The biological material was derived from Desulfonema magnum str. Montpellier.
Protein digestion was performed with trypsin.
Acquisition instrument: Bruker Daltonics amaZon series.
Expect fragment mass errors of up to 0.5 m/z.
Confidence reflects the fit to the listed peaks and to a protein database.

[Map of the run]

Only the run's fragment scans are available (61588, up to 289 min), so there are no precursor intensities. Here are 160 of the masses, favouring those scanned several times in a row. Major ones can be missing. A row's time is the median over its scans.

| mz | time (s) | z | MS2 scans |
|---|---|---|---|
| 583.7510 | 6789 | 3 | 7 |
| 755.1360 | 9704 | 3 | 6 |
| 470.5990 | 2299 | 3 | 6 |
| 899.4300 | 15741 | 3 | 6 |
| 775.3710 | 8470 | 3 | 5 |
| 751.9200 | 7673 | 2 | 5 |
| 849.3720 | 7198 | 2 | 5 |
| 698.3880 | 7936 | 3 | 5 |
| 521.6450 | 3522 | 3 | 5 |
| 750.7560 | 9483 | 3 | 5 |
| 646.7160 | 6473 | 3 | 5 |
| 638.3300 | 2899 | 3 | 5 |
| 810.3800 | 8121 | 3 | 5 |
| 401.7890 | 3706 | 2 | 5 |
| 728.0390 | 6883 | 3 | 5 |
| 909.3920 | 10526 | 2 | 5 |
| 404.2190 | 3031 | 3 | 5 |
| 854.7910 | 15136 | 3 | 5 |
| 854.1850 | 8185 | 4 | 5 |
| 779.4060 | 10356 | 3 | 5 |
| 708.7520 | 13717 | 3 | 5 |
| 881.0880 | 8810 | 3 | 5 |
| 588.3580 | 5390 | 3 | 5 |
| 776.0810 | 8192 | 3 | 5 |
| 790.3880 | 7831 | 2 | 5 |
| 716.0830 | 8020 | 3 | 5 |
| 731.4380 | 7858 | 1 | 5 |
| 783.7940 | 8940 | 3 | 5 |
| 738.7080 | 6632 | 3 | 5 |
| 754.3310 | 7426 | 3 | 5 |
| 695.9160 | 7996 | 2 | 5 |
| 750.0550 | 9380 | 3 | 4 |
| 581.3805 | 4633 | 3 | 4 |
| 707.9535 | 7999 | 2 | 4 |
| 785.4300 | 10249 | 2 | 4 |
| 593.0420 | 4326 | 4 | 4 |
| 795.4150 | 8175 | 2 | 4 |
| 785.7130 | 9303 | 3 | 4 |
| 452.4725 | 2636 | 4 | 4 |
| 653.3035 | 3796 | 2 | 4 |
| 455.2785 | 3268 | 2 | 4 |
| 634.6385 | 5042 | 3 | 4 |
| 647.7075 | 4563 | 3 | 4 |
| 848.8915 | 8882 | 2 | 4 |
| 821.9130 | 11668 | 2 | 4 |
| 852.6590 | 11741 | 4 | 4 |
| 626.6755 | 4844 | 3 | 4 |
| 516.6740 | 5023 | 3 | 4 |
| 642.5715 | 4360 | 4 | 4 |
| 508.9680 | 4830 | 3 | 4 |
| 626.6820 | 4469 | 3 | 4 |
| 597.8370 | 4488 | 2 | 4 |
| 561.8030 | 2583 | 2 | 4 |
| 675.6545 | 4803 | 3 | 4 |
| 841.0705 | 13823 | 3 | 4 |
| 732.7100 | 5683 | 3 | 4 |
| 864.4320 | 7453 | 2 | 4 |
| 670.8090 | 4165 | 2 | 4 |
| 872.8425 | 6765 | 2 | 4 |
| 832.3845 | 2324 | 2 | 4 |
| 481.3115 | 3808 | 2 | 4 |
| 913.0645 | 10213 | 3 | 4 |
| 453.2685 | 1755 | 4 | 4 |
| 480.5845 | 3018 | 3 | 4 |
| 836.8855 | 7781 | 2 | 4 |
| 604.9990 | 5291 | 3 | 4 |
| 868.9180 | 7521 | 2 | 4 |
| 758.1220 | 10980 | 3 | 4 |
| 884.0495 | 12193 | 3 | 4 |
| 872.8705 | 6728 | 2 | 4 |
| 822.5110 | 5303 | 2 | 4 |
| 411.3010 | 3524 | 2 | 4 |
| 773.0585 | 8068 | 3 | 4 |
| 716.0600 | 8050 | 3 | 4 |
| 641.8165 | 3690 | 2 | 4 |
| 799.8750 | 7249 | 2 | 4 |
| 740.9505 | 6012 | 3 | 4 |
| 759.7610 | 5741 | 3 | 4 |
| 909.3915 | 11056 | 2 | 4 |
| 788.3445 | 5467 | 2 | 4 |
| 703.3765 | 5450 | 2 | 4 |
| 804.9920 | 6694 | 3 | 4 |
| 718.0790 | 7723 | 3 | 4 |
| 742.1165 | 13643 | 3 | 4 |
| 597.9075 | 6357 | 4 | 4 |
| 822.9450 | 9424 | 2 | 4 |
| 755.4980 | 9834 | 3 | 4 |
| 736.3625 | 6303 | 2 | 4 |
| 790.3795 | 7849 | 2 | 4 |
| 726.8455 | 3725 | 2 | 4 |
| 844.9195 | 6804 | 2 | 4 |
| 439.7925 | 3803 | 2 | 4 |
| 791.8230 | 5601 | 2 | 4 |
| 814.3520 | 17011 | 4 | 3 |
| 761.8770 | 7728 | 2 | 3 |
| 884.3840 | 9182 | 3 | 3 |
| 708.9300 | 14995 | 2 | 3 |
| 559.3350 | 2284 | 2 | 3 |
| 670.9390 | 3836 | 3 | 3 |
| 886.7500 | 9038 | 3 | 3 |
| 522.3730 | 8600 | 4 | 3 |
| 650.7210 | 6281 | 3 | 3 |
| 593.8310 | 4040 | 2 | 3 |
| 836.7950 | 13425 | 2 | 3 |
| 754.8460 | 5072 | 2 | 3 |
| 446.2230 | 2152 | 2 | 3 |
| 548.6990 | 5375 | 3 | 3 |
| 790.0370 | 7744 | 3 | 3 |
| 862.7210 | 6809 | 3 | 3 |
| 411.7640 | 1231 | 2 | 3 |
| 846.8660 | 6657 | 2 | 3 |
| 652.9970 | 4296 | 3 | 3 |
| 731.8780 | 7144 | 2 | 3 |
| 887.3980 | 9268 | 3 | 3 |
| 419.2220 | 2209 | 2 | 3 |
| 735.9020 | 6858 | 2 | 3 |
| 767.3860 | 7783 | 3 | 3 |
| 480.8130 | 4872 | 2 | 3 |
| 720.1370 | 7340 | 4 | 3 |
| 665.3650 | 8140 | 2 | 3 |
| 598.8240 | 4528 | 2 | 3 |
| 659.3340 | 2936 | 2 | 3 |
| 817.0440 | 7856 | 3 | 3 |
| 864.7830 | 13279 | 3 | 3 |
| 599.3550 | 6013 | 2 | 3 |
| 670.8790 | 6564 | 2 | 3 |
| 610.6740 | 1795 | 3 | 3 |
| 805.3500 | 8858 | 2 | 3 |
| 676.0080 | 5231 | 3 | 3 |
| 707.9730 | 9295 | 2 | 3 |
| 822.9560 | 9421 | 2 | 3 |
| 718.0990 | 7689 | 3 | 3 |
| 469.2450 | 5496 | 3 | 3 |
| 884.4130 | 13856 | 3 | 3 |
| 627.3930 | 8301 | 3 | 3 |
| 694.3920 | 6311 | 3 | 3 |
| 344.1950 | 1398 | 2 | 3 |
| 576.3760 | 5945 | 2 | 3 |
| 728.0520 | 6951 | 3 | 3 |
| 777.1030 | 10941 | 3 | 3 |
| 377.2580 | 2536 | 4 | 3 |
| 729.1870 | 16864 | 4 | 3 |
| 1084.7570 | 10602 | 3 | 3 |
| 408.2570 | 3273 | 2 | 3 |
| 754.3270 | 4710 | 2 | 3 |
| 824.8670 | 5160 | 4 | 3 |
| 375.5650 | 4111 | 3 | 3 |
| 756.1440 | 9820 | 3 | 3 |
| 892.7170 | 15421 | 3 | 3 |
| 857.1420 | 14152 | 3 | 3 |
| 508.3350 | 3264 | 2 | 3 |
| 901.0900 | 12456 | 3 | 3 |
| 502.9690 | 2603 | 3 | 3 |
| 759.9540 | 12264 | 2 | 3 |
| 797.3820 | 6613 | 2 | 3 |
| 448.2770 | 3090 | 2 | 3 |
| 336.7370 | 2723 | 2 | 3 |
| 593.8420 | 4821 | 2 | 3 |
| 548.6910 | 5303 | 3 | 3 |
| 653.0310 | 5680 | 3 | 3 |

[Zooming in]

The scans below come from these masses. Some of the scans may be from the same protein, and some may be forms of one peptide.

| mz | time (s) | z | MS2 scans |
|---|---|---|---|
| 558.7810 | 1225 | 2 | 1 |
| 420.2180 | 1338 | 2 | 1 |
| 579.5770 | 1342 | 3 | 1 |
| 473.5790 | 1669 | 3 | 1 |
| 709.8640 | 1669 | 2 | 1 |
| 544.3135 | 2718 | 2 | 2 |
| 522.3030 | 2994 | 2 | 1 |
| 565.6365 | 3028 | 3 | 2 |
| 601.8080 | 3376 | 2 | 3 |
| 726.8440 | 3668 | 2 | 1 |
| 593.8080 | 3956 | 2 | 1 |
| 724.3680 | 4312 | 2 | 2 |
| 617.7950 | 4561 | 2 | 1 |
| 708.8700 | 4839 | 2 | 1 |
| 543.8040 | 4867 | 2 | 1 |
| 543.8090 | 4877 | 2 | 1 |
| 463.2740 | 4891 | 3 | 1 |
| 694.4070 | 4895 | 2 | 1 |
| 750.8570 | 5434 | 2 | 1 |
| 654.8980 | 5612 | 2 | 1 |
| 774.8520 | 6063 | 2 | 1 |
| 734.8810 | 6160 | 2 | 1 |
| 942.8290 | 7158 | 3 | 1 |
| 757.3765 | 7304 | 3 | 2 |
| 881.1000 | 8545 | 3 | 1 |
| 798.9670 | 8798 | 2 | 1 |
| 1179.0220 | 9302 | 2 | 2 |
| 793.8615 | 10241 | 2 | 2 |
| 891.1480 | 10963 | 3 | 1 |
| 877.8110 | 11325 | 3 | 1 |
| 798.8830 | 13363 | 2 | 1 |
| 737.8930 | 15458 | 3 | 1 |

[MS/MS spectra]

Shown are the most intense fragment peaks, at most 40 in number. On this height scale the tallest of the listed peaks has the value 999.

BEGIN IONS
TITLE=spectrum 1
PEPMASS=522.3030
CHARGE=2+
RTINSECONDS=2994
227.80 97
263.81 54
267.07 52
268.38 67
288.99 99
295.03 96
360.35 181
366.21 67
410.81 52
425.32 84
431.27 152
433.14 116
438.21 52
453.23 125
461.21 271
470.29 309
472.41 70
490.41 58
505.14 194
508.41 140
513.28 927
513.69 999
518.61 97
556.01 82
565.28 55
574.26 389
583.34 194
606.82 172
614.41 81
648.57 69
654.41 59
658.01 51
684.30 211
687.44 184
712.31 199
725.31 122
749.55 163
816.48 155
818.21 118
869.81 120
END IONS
Fragment annotation:
513.69	p-H2O++
574.26	y5
470.29	b4
461.21	y4
684.30	b6
583.34	b5
687.44	y6
360.35	y3
816.48	y7
453.23	b4-NH3
288.99	y2
565.28	b5-H2O
Possible identities:
- INEIITANR, 0.99

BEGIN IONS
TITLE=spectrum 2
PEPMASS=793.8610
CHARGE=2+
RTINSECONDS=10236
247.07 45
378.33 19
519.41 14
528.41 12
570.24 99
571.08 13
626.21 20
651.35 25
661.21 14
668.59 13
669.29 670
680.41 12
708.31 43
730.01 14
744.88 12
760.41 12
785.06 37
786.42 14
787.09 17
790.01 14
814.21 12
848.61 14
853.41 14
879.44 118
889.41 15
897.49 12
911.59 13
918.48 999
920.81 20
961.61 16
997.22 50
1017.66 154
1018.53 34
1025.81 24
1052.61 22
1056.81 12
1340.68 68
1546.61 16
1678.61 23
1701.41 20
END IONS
Fragment annotation:
918.48	y9
669.29	b6
1017.66	y10
879.44	b8
570.24	b5
1340.68	b13
247.07	y2
708.31	y7
785.06	p-H2O++
1018.53	y10 iso1
571.08	b5 iso1
Possible identities:
- GYSDFVPLGSSVMPM, 0.90

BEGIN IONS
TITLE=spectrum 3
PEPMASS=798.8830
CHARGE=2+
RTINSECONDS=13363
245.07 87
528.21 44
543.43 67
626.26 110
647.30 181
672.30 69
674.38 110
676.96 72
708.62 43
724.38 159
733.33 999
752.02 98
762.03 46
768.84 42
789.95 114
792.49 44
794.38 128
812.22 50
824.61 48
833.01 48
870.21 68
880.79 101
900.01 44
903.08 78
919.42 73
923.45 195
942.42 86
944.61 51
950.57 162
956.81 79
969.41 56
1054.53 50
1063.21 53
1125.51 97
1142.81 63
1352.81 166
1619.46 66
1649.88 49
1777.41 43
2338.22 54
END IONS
Fragment annotation:
733.33	b12++
923.45	b7
647.30	b5
1352.81	b11
950.57	y8
794.38	b6
789.95	p-H2O++
674.38	y6
1125.51	b9
245.07	y2
543.43	y5
1054.53	b8
Possible identities:
- EQELFFEMANIIL, 0.99

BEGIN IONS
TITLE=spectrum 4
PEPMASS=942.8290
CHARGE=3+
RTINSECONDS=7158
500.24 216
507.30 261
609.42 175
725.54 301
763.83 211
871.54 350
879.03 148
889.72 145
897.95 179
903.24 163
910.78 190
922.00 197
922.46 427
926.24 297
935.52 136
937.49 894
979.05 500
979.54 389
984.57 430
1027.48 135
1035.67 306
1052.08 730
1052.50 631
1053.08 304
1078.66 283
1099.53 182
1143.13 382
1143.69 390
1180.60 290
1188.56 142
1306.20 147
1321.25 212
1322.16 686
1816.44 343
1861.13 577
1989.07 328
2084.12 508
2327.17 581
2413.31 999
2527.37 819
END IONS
Fragment annotation:
2413.31	y22
2327.17	b21
2084.12	b19-H2O
984.57	b9
922.46	y17++
871.54	b8
1989.07	b18
725.54	y7
1180.60	y11
500.24	y5
1321.25	y24++
763.83	y14++
1099.53	y20++
897.95	b25-H2O+++
609.42	y17-H2O+++ or y17-NH3+++
Possible identities:
- GKDIESQLLSTEESEGRELPKPIATV, 0.90

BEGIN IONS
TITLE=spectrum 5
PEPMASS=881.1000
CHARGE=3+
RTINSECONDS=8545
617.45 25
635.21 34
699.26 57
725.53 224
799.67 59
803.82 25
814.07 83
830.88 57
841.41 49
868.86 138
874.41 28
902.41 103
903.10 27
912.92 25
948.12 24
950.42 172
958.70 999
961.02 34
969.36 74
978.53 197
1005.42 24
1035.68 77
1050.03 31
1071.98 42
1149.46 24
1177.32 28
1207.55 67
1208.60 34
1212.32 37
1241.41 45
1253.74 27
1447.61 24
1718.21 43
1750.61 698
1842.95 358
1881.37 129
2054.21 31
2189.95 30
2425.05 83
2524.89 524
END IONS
Fragment annotation:
958.70	b17++
1842.95	y17
725.53	y7
978.53	y18++
902.41	b16++
1207.55	y22++
799.67	b7
699.26	y13++
1071.98	b19++
1212.32	b22++
1253.74	b23-H2O++
Possible identities:
- DIESQLLSTEESEGRELPKPIATV, 0.90

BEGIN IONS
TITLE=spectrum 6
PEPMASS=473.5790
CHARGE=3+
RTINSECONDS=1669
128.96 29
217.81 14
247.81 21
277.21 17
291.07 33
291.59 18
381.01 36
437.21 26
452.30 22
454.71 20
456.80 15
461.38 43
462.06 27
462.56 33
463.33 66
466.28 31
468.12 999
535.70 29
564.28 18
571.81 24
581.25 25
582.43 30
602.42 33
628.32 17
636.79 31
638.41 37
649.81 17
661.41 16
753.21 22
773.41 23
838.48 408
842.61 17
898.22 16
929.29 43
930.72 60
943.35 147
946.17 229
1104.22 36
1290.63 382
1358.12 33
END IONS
Fragment annotation:
838.48	y7 or b7
1290.63	y11
602.42	y10++
128.96	y1-H2O
452.30	b4
Possible identities:
- KSVHEPC(+57.02)YTGLK, 0.99

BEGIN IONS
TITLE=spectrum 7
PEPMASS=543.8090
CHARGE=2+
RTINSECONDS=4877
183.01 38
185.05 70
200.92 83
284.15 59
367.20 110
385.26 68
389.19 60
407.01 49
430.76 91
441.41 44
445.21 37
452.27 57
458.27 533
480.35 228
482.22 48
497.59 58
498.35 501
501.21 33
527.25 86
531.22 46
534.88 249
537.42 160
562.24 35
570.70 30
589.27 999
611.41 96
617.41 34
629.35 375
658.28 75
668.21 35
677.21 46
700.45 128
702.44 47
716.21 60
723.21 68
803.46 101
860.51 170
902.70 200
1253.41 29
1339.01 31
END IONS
Fragment annotation:
589.27	y5
458.27	y4
498.35	b5
629.35	b6
534.88	p-H2O++
480.35	b5-H2O
367.20	b4-H2O
803.46	y7
611.41	b6-H2O
185.05	b2
385.26	b4
284.15	b3
702.44	y6
Possible identities:
- AIVTLMPGER, 0.99

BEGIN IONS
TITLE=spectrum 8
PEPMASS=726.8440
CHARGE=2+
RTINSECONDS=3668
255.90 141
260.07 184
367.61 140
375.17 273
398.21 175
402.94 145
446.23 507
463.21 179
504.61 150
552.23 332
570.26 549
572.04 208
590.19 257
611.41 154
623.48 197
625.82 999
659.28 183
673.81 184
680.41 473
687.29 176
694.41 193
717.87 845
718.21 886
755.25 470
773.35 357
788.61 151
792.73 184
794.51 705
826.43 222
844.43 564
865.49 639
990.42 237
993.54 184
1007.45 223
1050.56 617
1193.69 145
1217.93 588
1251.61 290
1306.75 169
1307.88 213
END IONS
Fragment annotation:
625.82	y12++
718.21	p-H2O++
794.51	y7
865.49	y8
1050.56	y10
844.43	b9
570.26	b6-H2O
446.23	y4
680.41	y6
755.25	b8-H2O
773.35	b8
375.17	y3 or a4
590.19	y11++
990.42	b10-NH3
1007.45	b10
826.43	b9-H2O
260.07	y2
993.54	y9
659.28	b7
1306.75	b13
Possible identities:
- TTAEGQANAYADLK, 0.99

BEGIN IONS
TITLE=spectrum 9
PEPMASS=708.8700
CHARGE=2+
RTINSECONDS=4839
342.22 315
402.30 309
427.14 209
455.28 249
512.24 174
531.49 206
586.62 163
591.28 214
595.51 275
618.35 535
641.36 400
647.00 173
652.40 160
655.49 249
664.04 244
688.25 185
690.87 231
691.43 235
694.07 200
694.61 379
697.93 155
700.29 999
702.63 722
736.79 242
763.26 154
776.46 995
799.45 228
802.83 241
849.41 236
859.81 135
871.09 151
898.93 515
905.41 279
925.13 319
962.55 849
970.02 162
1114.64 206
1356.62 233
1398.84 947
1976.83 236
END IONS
Fragment annotation:
700.29	p-H2O++
776.46	y7
962.55	y9
618.35	y5
641.36	b6
342.22	b3
402.30	y3
905.41	y8
455.28	b4
799.45	b8
1114.64	b11
531.49	y4
512.24	b5
652.40	y12++
Possible identities:
- LLDIGEGTSEVQR, 0.99

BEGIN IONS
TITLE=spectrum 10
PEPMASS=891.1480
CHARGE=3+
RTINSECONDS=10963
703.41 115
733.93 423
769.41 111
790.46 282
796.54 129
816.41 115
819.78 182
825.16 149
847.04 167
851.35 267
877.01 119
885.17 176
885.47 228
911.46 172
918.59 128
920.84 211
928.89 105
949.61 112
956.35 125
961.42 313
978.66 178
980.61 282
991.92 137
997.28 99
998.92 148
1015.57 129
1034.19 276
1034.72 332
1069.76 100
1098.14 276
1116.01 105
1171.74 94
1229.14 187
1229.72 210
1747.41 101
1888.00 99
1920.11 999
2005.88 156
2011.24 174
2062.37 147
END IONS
Fragment annotation:
1920.11	y18
733.93	y14++
961.42	b9-H2O
790.46	y15++
1098.14	y21++
1034.19	y19++
851.35	b8
885.47	p-H2O+++
1229.14	y23++
819.78	y23+++
911.46	y17++
847.04	y16++
998.92	b19++
796.54	y7-NH3
1069.76	y20++
1171.74	y22++
Possible identities:
- ITDFGAFVQILPGTDGLLHISELSK, 0.90

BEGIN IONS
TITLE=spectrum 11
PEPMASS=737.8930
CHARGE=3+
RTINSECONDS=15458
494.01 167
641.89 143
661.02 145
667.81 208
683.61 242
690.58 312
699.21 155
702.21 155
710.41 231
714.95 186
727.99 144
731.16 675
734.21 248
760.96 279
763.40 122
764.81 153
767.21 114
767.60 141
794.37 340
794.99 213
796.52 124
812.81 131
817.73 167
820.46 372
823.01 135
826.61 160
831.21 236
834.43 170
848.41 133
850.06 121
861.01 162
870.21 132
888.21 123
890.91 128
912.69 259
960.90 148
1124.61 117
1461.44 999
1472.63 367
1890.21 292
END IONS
Fragment annotation: none made
Possible identities: unknown

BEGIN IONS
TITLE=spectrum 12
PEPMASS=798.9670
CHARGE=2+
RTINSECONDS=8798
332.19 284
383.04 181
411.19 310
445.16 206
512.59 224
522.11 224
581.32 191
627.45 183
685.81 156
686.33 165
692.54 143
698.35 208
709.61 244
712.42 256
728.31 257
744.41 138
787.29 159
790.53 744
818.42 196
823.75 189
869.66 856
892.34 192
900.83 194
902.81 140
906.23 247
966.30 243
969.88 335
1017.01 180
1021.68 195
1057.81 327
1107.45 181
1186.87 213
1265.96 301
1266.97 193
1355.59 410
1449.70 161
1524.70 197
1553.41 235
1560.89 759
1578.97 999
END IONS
Fragment annotation:
869.66	y8
1057.81	y10
411.19	b4
1265.96	b12
332.19	y3
728.31	b7
512.59	a5
1186.87	y11
445.16	y4
1021.68	b10-H2O
1266.97	b12 iso1
627.45	b6
686.33	y13++
Possible identities:
- LLALESTPLTLIANK, 0.99

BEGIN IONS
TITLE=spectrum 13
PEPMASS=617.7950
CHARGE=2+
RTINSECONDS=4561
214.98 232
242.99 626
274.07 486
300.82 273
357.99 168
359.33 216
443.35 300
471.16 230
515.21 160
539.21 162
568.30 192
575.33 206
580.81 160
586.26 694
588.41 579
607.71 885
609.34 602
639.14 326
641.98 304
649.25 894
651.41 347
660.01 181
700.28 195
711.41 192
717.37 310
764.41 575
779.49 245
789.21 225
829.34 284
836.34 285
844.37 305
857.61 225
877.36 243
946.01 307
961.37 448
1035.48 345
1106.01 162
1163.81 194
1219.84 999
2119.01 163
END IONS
Fragment annotation:
649.25	y5
586.26	b5
242.99	b2
764.41	y6
274.07	y2
961.37	b8
717.37	b6
877.36	y7
214.98	a2
471.16	b4
700.28	b6-NH3
568.30	b5-H2O
357.99	b3
Possible identities:
- IEDIDMEDVR, 0.99

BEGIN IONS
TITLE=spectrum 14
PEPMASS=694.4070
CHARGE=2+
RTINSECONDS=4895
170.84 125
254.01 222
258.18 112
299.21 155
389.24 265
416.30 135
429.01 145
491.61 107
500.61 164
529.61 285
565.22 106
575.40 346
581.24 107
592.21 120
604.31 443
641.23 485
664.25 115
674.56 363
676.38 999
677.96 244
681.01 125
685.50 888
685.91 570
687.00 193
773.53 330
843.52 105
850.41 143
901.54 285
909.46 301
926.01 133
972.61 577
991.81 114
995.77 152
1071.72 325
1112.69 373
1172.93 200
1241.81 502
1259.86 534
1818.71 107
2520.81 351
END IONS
Fragment annotation:
685.50	p-H2O++
972.61	y9
1259.86	y12
1241.81	b12
1112.69	b11
674.56	y6
575.40	y5
773.53	y7
1071.72	y10
901.54	y8
389.24	y3
1172.93	y11
500.61	b10++
299.21	b3-H2O
416.30	b4
258.18	y2-H2O
Possible identities:
- KSTVAQVVSVLEK, 0.99

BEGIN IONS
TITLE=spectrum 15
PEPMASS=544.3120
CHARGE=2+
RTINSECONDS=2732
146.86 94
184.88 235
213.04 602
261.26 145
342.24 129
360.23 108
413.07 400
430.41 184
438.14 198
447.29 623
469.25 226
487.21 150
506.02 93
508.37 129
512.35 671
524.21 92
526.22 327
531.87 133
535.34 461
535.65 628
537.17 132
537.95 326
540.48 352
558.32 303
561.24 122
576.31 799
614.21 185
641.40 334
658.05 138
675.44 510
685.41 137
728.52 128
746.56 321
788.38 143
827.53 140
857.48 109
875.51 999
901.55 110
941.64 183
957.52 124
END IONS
Fragment annotation:
875.51	y8
576.31	y5
512.35	b5
535.65	p-H2O++
447.29	y4
675.44	y6
641.40	b6
746.56	y7
941.64	b9
261.26	y2
827.53	b8
342.24	b3
728.52	b7
957.52	y9-NH3
857.48	y8-H2O
360.23	y3
Possible identities:
- IVEAVESVNK, 0.99

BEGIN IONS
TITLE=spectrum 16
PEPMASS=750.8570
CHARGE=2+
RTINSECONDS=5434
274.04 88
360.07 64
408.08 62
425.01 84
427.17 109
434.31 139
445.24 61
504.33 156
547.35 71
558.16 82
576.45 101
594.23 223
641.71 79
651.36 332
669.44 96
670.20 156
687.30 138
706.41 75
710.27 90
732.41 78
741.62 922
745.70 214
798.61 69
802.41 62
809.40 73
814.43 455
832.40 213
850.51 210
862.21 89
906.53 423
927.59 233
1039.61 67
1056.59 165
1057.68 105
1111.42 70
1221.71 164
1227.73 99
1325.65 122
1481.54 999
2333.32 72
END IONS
Fragment annotation:
741.62	p-H2O++
814.43	y6
651.36	y5
927.59	y7
832.40	b8-H2O
850.51	b8
1056.59	y8
504.33	y4
687.30	b7
1325.65	y11-NH3
427.17	b5-H2O
1057.68	y8 iso1
1227.73	b11
669.44	b7-H2O
706.41	y12-H2O++
1039.61	y8-NH3
408.08	y6++
445.24	b5
Possible identities:
- ASNTAELYFDDVR, 0.99

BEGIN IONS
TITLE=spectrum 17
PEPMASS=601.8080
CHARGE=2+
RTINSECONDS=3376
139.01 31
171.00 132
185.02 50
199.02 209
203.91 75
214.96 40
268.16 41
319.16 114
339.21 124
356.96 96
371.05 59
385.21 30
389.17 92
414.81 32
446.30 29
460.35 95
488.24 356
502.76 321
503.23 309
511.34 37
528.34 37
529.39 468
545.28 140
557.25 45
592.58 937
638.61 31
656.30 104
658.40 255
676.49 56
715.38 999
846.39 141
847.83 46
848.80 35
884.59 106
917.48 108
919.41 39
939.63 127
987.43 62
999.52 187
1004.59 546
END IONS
Fragment annotation:
715.38	y7
592.58	p-H2O++
1004.59	y10
529.39	y5
488.24	b5
502.76	y10++
658.40	y6
199.02	b2
999.52	b10
846.39	y8
545.28	b6
339.21	b4-H2O
319.16	y3
917.48	y9
884.59	b9
656.30	b7-H2O
460.35	a5
987.43	y10-NH3
268.16	b3-H2O
511.34	y5-H2O
414.81	y8-H2O++
Possible identities:
- VVSAMGEPIDGK, 0.99

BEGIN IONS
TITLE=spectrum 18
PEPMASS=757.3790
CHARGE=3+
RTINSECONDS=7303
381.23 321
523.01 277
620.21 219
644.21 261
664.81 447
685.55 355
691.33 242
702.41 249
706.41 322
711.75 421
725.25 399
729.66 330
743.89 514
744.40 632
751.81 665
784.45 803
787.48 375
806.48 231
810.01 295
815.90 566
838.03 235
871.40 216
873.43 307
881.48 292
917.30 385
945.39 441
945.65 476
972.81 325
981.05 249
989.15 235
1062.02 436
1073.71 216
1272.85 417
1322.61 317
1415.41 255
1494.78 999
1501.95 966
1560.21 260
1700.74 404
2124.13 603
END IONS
Fragment annotation:
784.45	y8
751.81	p-H2O+++
2124.13	b21
815.90	b16++
743.89	b14++
945.65	b19++
664.81	y14++
917.30	b18++
381.23	y3
881.48	b17++
644.21	b12++
981.05	b20++
691.33	b13-H2O++
871.40	y9
Possible identities:
- HYNLFLPGSDAALSGSMAGAYK, 0.90

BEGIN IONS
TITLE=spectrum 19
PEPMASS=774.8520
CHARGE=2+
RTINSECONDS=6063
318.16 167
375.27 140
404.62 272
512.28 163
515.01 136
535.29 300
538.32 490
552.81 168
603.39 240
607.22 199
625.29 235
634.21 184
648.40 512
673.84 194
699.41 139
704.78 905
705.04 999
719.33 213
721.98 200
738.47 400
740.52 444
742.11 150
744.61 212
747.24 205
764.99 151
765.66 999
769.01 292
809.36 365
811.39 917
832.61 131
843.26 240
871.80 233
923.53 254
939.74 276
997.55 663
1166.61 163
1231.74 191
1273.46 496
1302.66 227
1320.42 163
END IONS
Fragment annotation:
765.66	p-H2O++
811.39	y7
997.55	y8
1273.46	b11
538.32	y4
740.52	y6
738.47	b6
809.36	b7
625.29	y5
607.22	y5-H2O
673.84	y11++
375.27	y3
Possible identities:
- AMADYWADSYVEK, 0.99

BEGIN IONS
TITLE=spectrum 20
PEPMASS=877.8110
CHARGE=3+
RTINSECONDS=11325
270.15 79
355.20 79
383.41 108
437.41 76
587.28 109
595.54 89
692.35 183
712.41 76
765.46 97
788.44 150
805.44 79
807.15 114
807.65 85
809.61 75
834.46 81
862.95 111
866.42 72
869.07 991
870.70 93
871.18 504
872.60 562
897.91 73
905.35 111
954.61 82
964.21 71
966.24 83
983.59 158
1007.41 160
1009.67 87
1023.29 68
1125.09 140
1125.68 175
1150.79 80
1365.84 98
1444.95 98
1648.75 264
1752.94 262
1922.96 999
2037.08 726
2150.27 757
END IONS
Fragment annotation:
1922.96	y17
869.07	y16++
2150.27	y19
2037.08	y18
692.35	b7-NH3
788.44	y21+++
1125.09	y20++
807.15	y22+++
587.28	y5
383.41	b4
595.54	b6
954.61	a9
1150.79	a11
270.15	b3
1023.29	b19++
Possible identities:
- VIGLVLNWSPVEMAGLHIDPLAMR, 0.90

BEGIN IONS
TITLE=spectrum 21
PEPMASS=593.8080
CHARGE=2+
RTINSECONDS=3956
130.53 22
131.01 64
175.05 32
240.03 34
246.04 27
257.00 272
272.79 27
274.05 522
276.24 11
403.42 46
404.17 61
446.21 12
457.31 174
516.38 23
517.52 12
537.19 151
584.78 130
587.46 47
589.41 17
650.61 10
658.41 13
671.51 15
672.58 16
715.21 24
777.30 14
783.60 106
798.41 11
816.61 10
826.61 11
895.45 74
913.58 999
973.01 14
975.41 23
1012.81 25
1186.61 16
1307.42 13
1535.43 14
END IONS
Fragment annotation:
913.58	y8
274.05	b2 or y2
257.00	y2-NH3 or b2-NH3
457.31	y8++
537.19	y9++
584.78	p-H2O++
587.46	y5
403.42	y3
175.05	y1
246.04	a2
1012.81	b9
516.38	y4
Possible identities:
- IC(+57.02)PTQAIEVR, 0.99

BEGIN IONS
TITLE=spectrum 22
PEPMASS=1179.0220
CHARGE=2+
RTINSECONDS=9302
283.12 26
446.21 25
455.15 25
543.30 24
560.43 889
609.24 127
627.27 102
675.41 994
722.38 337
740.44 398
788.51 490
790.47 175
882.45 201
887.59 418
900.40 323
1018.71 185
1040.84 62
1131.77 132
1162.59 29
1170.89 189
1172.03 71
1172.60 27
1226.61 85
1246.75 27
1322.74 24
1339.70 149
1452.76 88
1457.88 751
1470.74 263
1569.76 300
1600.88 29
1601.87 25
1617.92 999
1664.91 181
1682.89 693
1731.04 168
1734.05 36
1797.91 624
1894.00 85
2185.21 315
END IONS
Fragment annotation:
1617.92	y14
675.41	y6
560.43	y5
1457.88	y13
1682.89	b14
1797.91	b15
788.51	y7
887.59	y8
740.44	b6
722.38	b6-H2O
900.40	b7
2185.21	y18
1569.76	b13
1470.74	b12
882.45	b7-H2O
1170.89	p-NH3++
1018.71	y9
1664.91	b14-H2O
1731.04	y15
1339.70	b11
1131.77	y10
609.24	b5-H2O
627.27	b5
1452.76	b12-H2O
1894.00	y16
1226.61	b10
1600.88	y14-NH3
1246.75	y11
446.21	b4-H2O
1601.87	y14-NH3 iso1
1322.74	b11-NH3
543.30	y5-NH3
Possible identities:
- TAC(+57.02)MYIC(+57.02)PNDLMVLDPNAMK, 0.99

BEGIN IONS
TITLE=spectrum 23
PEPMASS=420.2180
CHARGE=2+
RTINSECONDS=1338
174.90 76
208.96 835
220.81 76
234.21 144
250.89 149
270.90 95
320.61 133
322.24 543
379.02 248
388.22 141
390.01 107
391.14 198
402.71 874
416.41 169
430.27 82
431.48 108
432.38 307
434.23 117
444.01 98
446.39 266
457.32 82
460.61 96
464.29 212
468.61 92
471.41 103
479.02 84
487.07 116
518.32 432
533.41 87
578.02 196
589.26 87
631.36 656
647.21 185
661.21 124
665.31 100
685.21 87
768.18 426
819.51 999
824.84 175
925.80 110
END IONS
Fragment annotation: none made
Possible identities: no confident match

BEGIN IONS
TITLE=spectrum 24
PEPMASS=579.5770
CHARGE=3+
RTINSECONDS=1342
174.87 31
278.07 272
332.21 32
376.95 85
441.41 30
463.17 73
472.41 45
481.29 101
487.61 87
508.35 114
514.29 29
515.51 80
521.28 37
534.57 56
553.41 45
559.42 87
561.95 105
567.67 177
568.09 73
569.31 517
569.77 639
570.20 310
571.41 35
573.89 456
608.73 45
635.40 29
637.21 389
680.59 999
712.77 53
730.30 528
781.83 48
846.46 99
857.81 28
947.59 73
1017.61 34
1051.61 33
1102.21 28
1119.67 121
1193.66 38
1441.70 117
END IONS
Fragment annotation:
680.59	y14++ or b14++
730.30	y15++
637.21	y13++ or b13++
278.07	b2
508.35	b10++
481.29	y15-H2O+++
376.95	y3 or b3
781.83	b16++
608.73	y12++
521.28	b5
174.87	y1
1102.21	b11
Possible identities:
- YNVSGAQHGTSGNSSDR, 0.99

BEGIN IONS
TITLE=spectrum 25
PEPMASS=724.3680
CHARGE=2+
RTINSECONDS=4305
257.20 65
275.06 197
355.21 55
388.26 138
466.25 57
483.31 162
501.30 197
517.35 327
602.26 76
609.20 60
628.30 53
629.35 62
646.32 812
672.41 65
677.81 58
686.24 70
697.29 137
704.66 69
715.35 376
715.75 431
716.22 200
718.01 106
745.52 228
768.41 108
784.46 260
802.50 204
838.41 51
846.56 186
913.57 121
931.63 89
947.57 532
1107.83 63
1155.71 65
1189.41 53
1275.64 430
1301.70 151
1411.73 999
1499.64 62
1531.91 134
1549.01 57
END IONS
Fragment annotation:
646.32	y5
947.57	y8
715.75	p-H2O++
1275.64	y11
517.35	y4
784.46	b8-H2O
745.52	y6
802.50	b8
501.30	b5
275.06	y2
846.56	y7
483.31	b5-H2O
1301.70	b12
388.26	b4 or y3
913.57	b9-H2O
931.63	b9
602.26	b6
686.24	b7-NH3
1155.71	b11-H2O
628.30	y5-H2O
Possible identities:
- ATTNLTTVEELQK, 0.99

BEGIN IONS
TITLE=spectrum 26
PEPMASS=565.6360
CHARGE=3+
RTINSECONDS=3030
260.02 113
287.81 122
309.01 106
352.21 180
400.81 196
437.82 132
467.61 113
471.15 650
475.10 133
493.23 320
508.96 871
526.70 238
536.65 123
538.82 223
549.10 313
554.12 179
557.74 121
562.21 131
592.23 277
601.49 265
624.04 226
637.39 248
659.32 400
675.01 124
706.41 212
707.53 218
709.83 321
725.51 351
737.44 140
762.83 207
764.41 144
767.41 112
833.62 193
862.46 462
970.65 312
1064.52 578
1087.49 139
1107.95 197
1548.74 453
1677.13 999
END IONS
Fragment annotation:
508.96	y14+++
471.15	y13+++
862.46	y8
1548.74	b15
725.51	y7
709.83	b14++
493.23	b5
970.65	b9
592.23	b6
637.39	y12++
707.53	y7-H2O
762.83	y14++
833.62	b8
Possible identities:
- VANHAVQIHGGYGLMK, 0.99

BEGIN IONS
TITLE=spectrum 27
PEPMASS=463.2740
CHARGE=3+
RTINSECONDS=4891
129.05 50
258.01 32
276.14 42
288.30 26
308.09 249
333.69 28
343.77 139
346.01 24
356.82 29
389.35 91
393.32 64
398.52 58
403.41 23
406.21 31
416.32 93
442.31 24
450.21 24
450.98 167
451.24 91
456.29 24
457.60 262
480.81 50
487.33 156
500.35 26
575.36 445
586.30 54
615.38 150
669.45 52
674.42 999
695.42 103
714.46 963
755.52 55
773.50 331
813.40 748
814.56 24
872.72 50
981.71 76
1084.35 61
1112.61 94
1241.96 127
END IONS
Same neutral mass as scan 14, in a different charge state and at about the same time. Shared peaks include that scan's b4, b10++, b11, y3, y5, y6 and y7.
Fragment annotation:
674.42	y6
714.46	b7
813.40	b8
575.36	y5
773.50	y7
457.60	p-H2O+++
308.09	b6++
450.98	b9++
487.33	b5
615.38	b6
1112.61	b11
416.32	b4
389.35	y3
755.52	y7-H2O
129.05	y1-H2O
276.14	y2
500.35	b10++
288.30	y5++
814.56	b8 iso1
Possible identities:
- KSTVAQVVSVLEK, 0.99

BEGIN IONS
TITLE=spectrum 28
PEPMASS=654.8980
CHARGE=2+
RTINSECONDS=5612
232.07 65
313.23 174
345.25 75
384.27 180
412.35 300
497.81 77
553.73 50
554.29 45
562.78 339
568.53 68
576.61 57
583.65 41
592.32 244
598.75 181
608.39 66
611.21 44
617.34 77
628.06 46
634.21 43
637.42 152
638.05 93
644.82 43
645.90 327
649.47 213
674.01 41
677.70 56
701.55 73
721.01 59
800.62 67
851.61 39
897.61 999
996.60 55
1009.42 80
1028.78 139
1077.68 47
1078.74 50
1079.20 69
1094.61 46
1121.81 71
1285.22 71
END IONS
Fragment annotation:
897.61	y9
562.78	y11++
645.90	p-H2O++
412.35	b4
598.75	y12++
384.27	a4
313.23	b3
637.42	a7
345.25	y3
701.55	y7
800.62	y8
608.39	b6
232.07	y2
996.60	y10
1077.68	b11
Possible identities:
- IAQVPVGEAVLGR, 0.99

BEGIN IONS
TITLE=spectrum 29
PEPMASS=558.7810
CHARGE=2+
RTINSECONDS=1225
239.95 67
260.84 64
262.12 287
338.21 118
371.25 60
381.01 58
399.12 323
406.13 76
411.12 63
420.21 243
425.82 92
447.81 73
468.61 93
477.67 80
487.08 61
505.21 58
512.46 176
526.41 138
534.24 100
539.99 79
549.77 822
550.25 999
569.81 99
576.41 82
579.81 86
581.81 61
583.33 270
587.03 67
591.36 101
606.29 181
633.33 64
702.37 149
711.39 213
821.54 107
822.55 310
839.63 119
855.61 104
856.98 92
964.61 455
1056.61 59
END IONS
Fragment annotation:
550.25	p-H2O++
399.12	y3
262.12	y2
583.33	y5
420.21	y7++
711.39	y6
512.46	y4
839.63	y7
855.61	b7
534.24	b4
477.67	y8++
406.13	b3
Possible identities:
- YNQQAIHSR, 0.99

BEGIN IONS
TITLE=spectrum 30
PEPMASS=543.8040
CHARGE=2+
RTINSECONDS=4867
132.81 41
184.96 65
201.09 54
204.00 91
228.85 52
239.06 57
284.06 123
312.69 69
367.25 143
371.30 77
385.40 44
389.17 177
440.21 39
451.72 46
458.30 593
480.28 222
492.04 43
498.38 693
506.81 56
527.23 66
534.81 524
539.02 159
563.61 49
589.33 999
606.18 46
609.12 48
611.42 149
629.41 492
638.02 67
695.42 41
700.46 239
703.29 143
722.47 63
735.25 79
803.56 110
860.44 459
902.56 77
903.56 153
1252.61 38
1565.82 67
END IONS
The same precursor as scan 7 and at about the same time. Recurring here: scan 7's b3, b4, b5, b6, y4, y5 and y7.
Fragment annotation:
589.33	y5
498.38	b5
458.30	y4
534.81	p-H2O++
629.41	b6
480.28	b5-H2O
611.42	b6-H2O
367.25	b4-H2O
284.06	b3
803.56	y7
902.56	y8
451.72	y8++
385.40	b4
440.21	y4-H2O
Possible identities:
- AIVTLMPGER, 0.99

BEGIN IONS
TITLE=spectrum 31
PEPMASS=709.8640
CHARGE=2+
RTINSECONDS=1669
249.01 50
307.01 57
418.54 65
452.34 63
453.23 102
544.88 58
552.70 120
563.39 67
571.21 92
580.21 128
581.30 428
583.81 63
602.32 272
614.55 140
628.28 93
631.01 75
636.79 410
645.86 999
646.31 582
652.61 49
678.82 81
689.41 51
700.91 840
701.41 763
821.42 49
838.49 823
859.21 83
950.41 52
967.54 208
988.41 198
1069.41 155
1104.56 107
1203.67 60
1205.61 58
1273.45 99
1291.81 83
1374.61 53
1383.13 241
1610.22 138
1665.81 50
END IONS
Fragment annotation:
645.86	y11++
700.91	p-H2O++
838.49	y7
581.30	y5 or b5
636.79	b11++ or y11-H2O++
602.32	y10++
967.54	y8
580.21	b10++
552.70	y9++
1104.56	y9
452.34	b4
1203.67	y10
950.41	y8-NH3
Possible identities:
- KSVHEPC(+57.02)YTGLK, 0.99

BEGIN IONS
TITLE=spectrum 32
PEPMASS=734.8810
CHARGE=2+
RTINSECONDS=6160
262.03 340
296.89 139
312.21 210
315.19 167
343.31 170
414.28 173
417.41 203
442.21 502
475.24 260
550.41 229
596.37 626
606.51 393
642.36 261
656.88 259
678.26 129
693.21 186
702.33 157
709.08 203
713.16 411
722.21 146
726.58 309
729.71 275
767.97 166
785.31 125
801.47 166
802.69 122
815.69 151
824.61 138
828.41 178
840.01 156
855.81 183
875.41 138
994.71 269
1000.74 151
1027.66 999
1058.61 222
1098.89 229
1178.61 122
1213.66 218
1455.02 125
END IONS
Fragment annotation:
1027.66	y9
442.21	b5
262.03	y2
994.71	b10
475.24	y4
656.88	y12++
1213.66	y11
414.28	a5
343.31	a4 or y3-H2O
702.33	y6
815.69	y7
Possible identities:
- GVVDAPDLNLNVSR, 0.99

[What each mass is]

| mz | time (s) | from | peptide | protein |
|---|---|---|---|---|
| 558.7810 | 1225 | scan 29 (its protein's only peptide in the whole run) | YNQQAIHSR | Tetratricopeptide repeat-containing protein (A0A975BTA0) (rests on one peptide) |
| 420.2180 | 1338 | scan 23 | unknown | - |
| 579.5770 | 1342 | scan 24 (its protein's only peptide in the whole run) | YNVSGAQHGTSGNSSDR | Ketose-bisphosphate aldolase family protein (A0A975GQU4) (rests on one peptide) |
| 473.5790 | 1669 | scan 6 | KSVHEPC(+57.02)YTGLK | atpA |
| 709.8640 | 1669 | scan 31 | KSVHEPC(+57.02)YTGLK | atpA |
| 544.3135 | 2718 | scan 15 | IVEAVESVNK | hcrC |
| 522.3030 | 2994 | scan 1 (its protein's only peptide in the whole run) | INEIITANR | NADH-quinone oxidoreductase (A0A975BM98) (rests on one peptide) |
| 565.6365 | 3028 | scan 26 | VANHAVQIHGGYGLMK | acdA3 |
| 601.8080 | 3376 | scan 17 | VVSAMGEPIDGK | atpA |
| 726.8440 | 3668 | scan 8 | TTAEGQANAYADLK | aprB |
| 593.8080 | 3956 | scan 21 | IC(+57.02)PTQAIEVR | aprB |
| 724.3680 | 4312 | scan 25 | ATTNLTTVEELQK | Thioredoxin family protein (A0A975GR18) |
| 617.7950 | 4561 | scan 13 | IEDIDMEDVR | Thioredoxin family protein (A0A975GR18) |
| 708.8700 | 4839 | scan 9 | LLDIGEGTSEVQR | acdA3 |
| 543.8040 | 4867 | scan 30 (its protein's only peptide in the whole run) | AIVTLMPGER | rplW (rests on one peptide) |
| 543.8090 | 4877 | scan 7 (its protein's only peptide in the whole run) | AIVTLMPGER | rplW (rests on one peptide) |
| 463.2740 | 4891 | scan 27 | KSTVAQVVSVLEK | atpA |
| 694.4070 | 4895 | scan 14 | KSTVAQVVSVLEK | atpA |
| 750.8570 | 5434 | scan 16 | ASNTAELYFDDVR | acdA3 |
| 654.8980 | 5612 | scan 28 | IAQVPVGEAVLGR | atpA |
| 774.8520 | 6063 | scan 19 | AMADYWADSYVEK | Acetyl-CoA hydrolase/transferase family protein, GNAT domain-containing (A0A975GSS6) |
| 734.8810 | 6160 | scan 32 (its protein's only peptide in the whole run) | GVVDAPDLNLNVSR | htpG (rests on one peptide) |
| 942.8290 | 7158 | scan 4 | GKDIESQLLSTEESEGRELPKPIATV | aprB |
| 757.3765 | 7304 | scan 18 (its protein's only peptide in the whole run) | HYNLFLPGSDAALSGSMAGAYK | Glycine betaine/proline betaine transport system, substrate-binding protein (A0A975BIG1) (rests on one peptide) |
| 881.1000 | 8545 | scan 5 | DIESQLLSTEESEGRELPKPIATV | aprB |
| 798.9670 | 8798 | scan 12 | LLALESTPLTLIANK | Acetyl-CoA hydrolase/transferase family protein, GNAT domain-containing (A0A975GSS6) |
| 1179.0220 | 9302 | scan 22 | TAC(+57.02)MYIC(+57.02)PNDLMVLDPNAMK | aprB |
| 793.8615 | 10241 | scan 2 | GYSDFVPLGSSVMPM | aprB |
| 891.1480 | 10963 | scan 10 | ITDFGAFVQILPGTDGLLHISELSK | pnp |
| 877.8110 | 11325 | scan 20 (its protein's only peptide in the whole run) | VIGLVLNWSPVEMAGLHIDPLAMR | thiG (rests on one peptide) |
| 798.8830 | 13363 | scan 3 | EQELFFEMANIIL | Two component system response regulator, CBS domain-containing (A0A975BQ36) |
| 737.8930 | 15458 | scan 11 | unknown | - |

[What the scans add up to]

- Scans 2, 4, 5, 8, 21 and 22: 6 peptides of Adenylylsulfate reductase, subunit beta (aprB, A0A975BTT8). These scans cover residues 19-38, 56-80 and 106-145 of its 145 residues.
- Scans 6, 14, 17, 27, 28 and 31: 4 peptides of ATP synthase subunit alpha (atpA, A0A975BXY0). These scans cover residues 94-118, 140-151 and 202-214 of its 513 residues.
- Scans 9, 16 and 26: 3 peptides of Cyclohexane-1-carbonyl-CoA dehydrogenase (acdA3, A0A975BLG8). These scans cover residues 209-221, 333-348 and 361-373 of its 382 residues.
- Scans 12 and 19: 2 peptides of Acetyl-CoA hydrolase/transferase family protein, GNAT domain-containing (dnm_084330, A0A975GSS6). These scans cover residues 2-14 and 62-76 of its 624 residues.
- Scans 13 and 25: 2 peptides of Thioredoxin family protein (dnm_065550, A0A975GR18). These scans cover residues 2-14 and 104-113 of its 125 residues.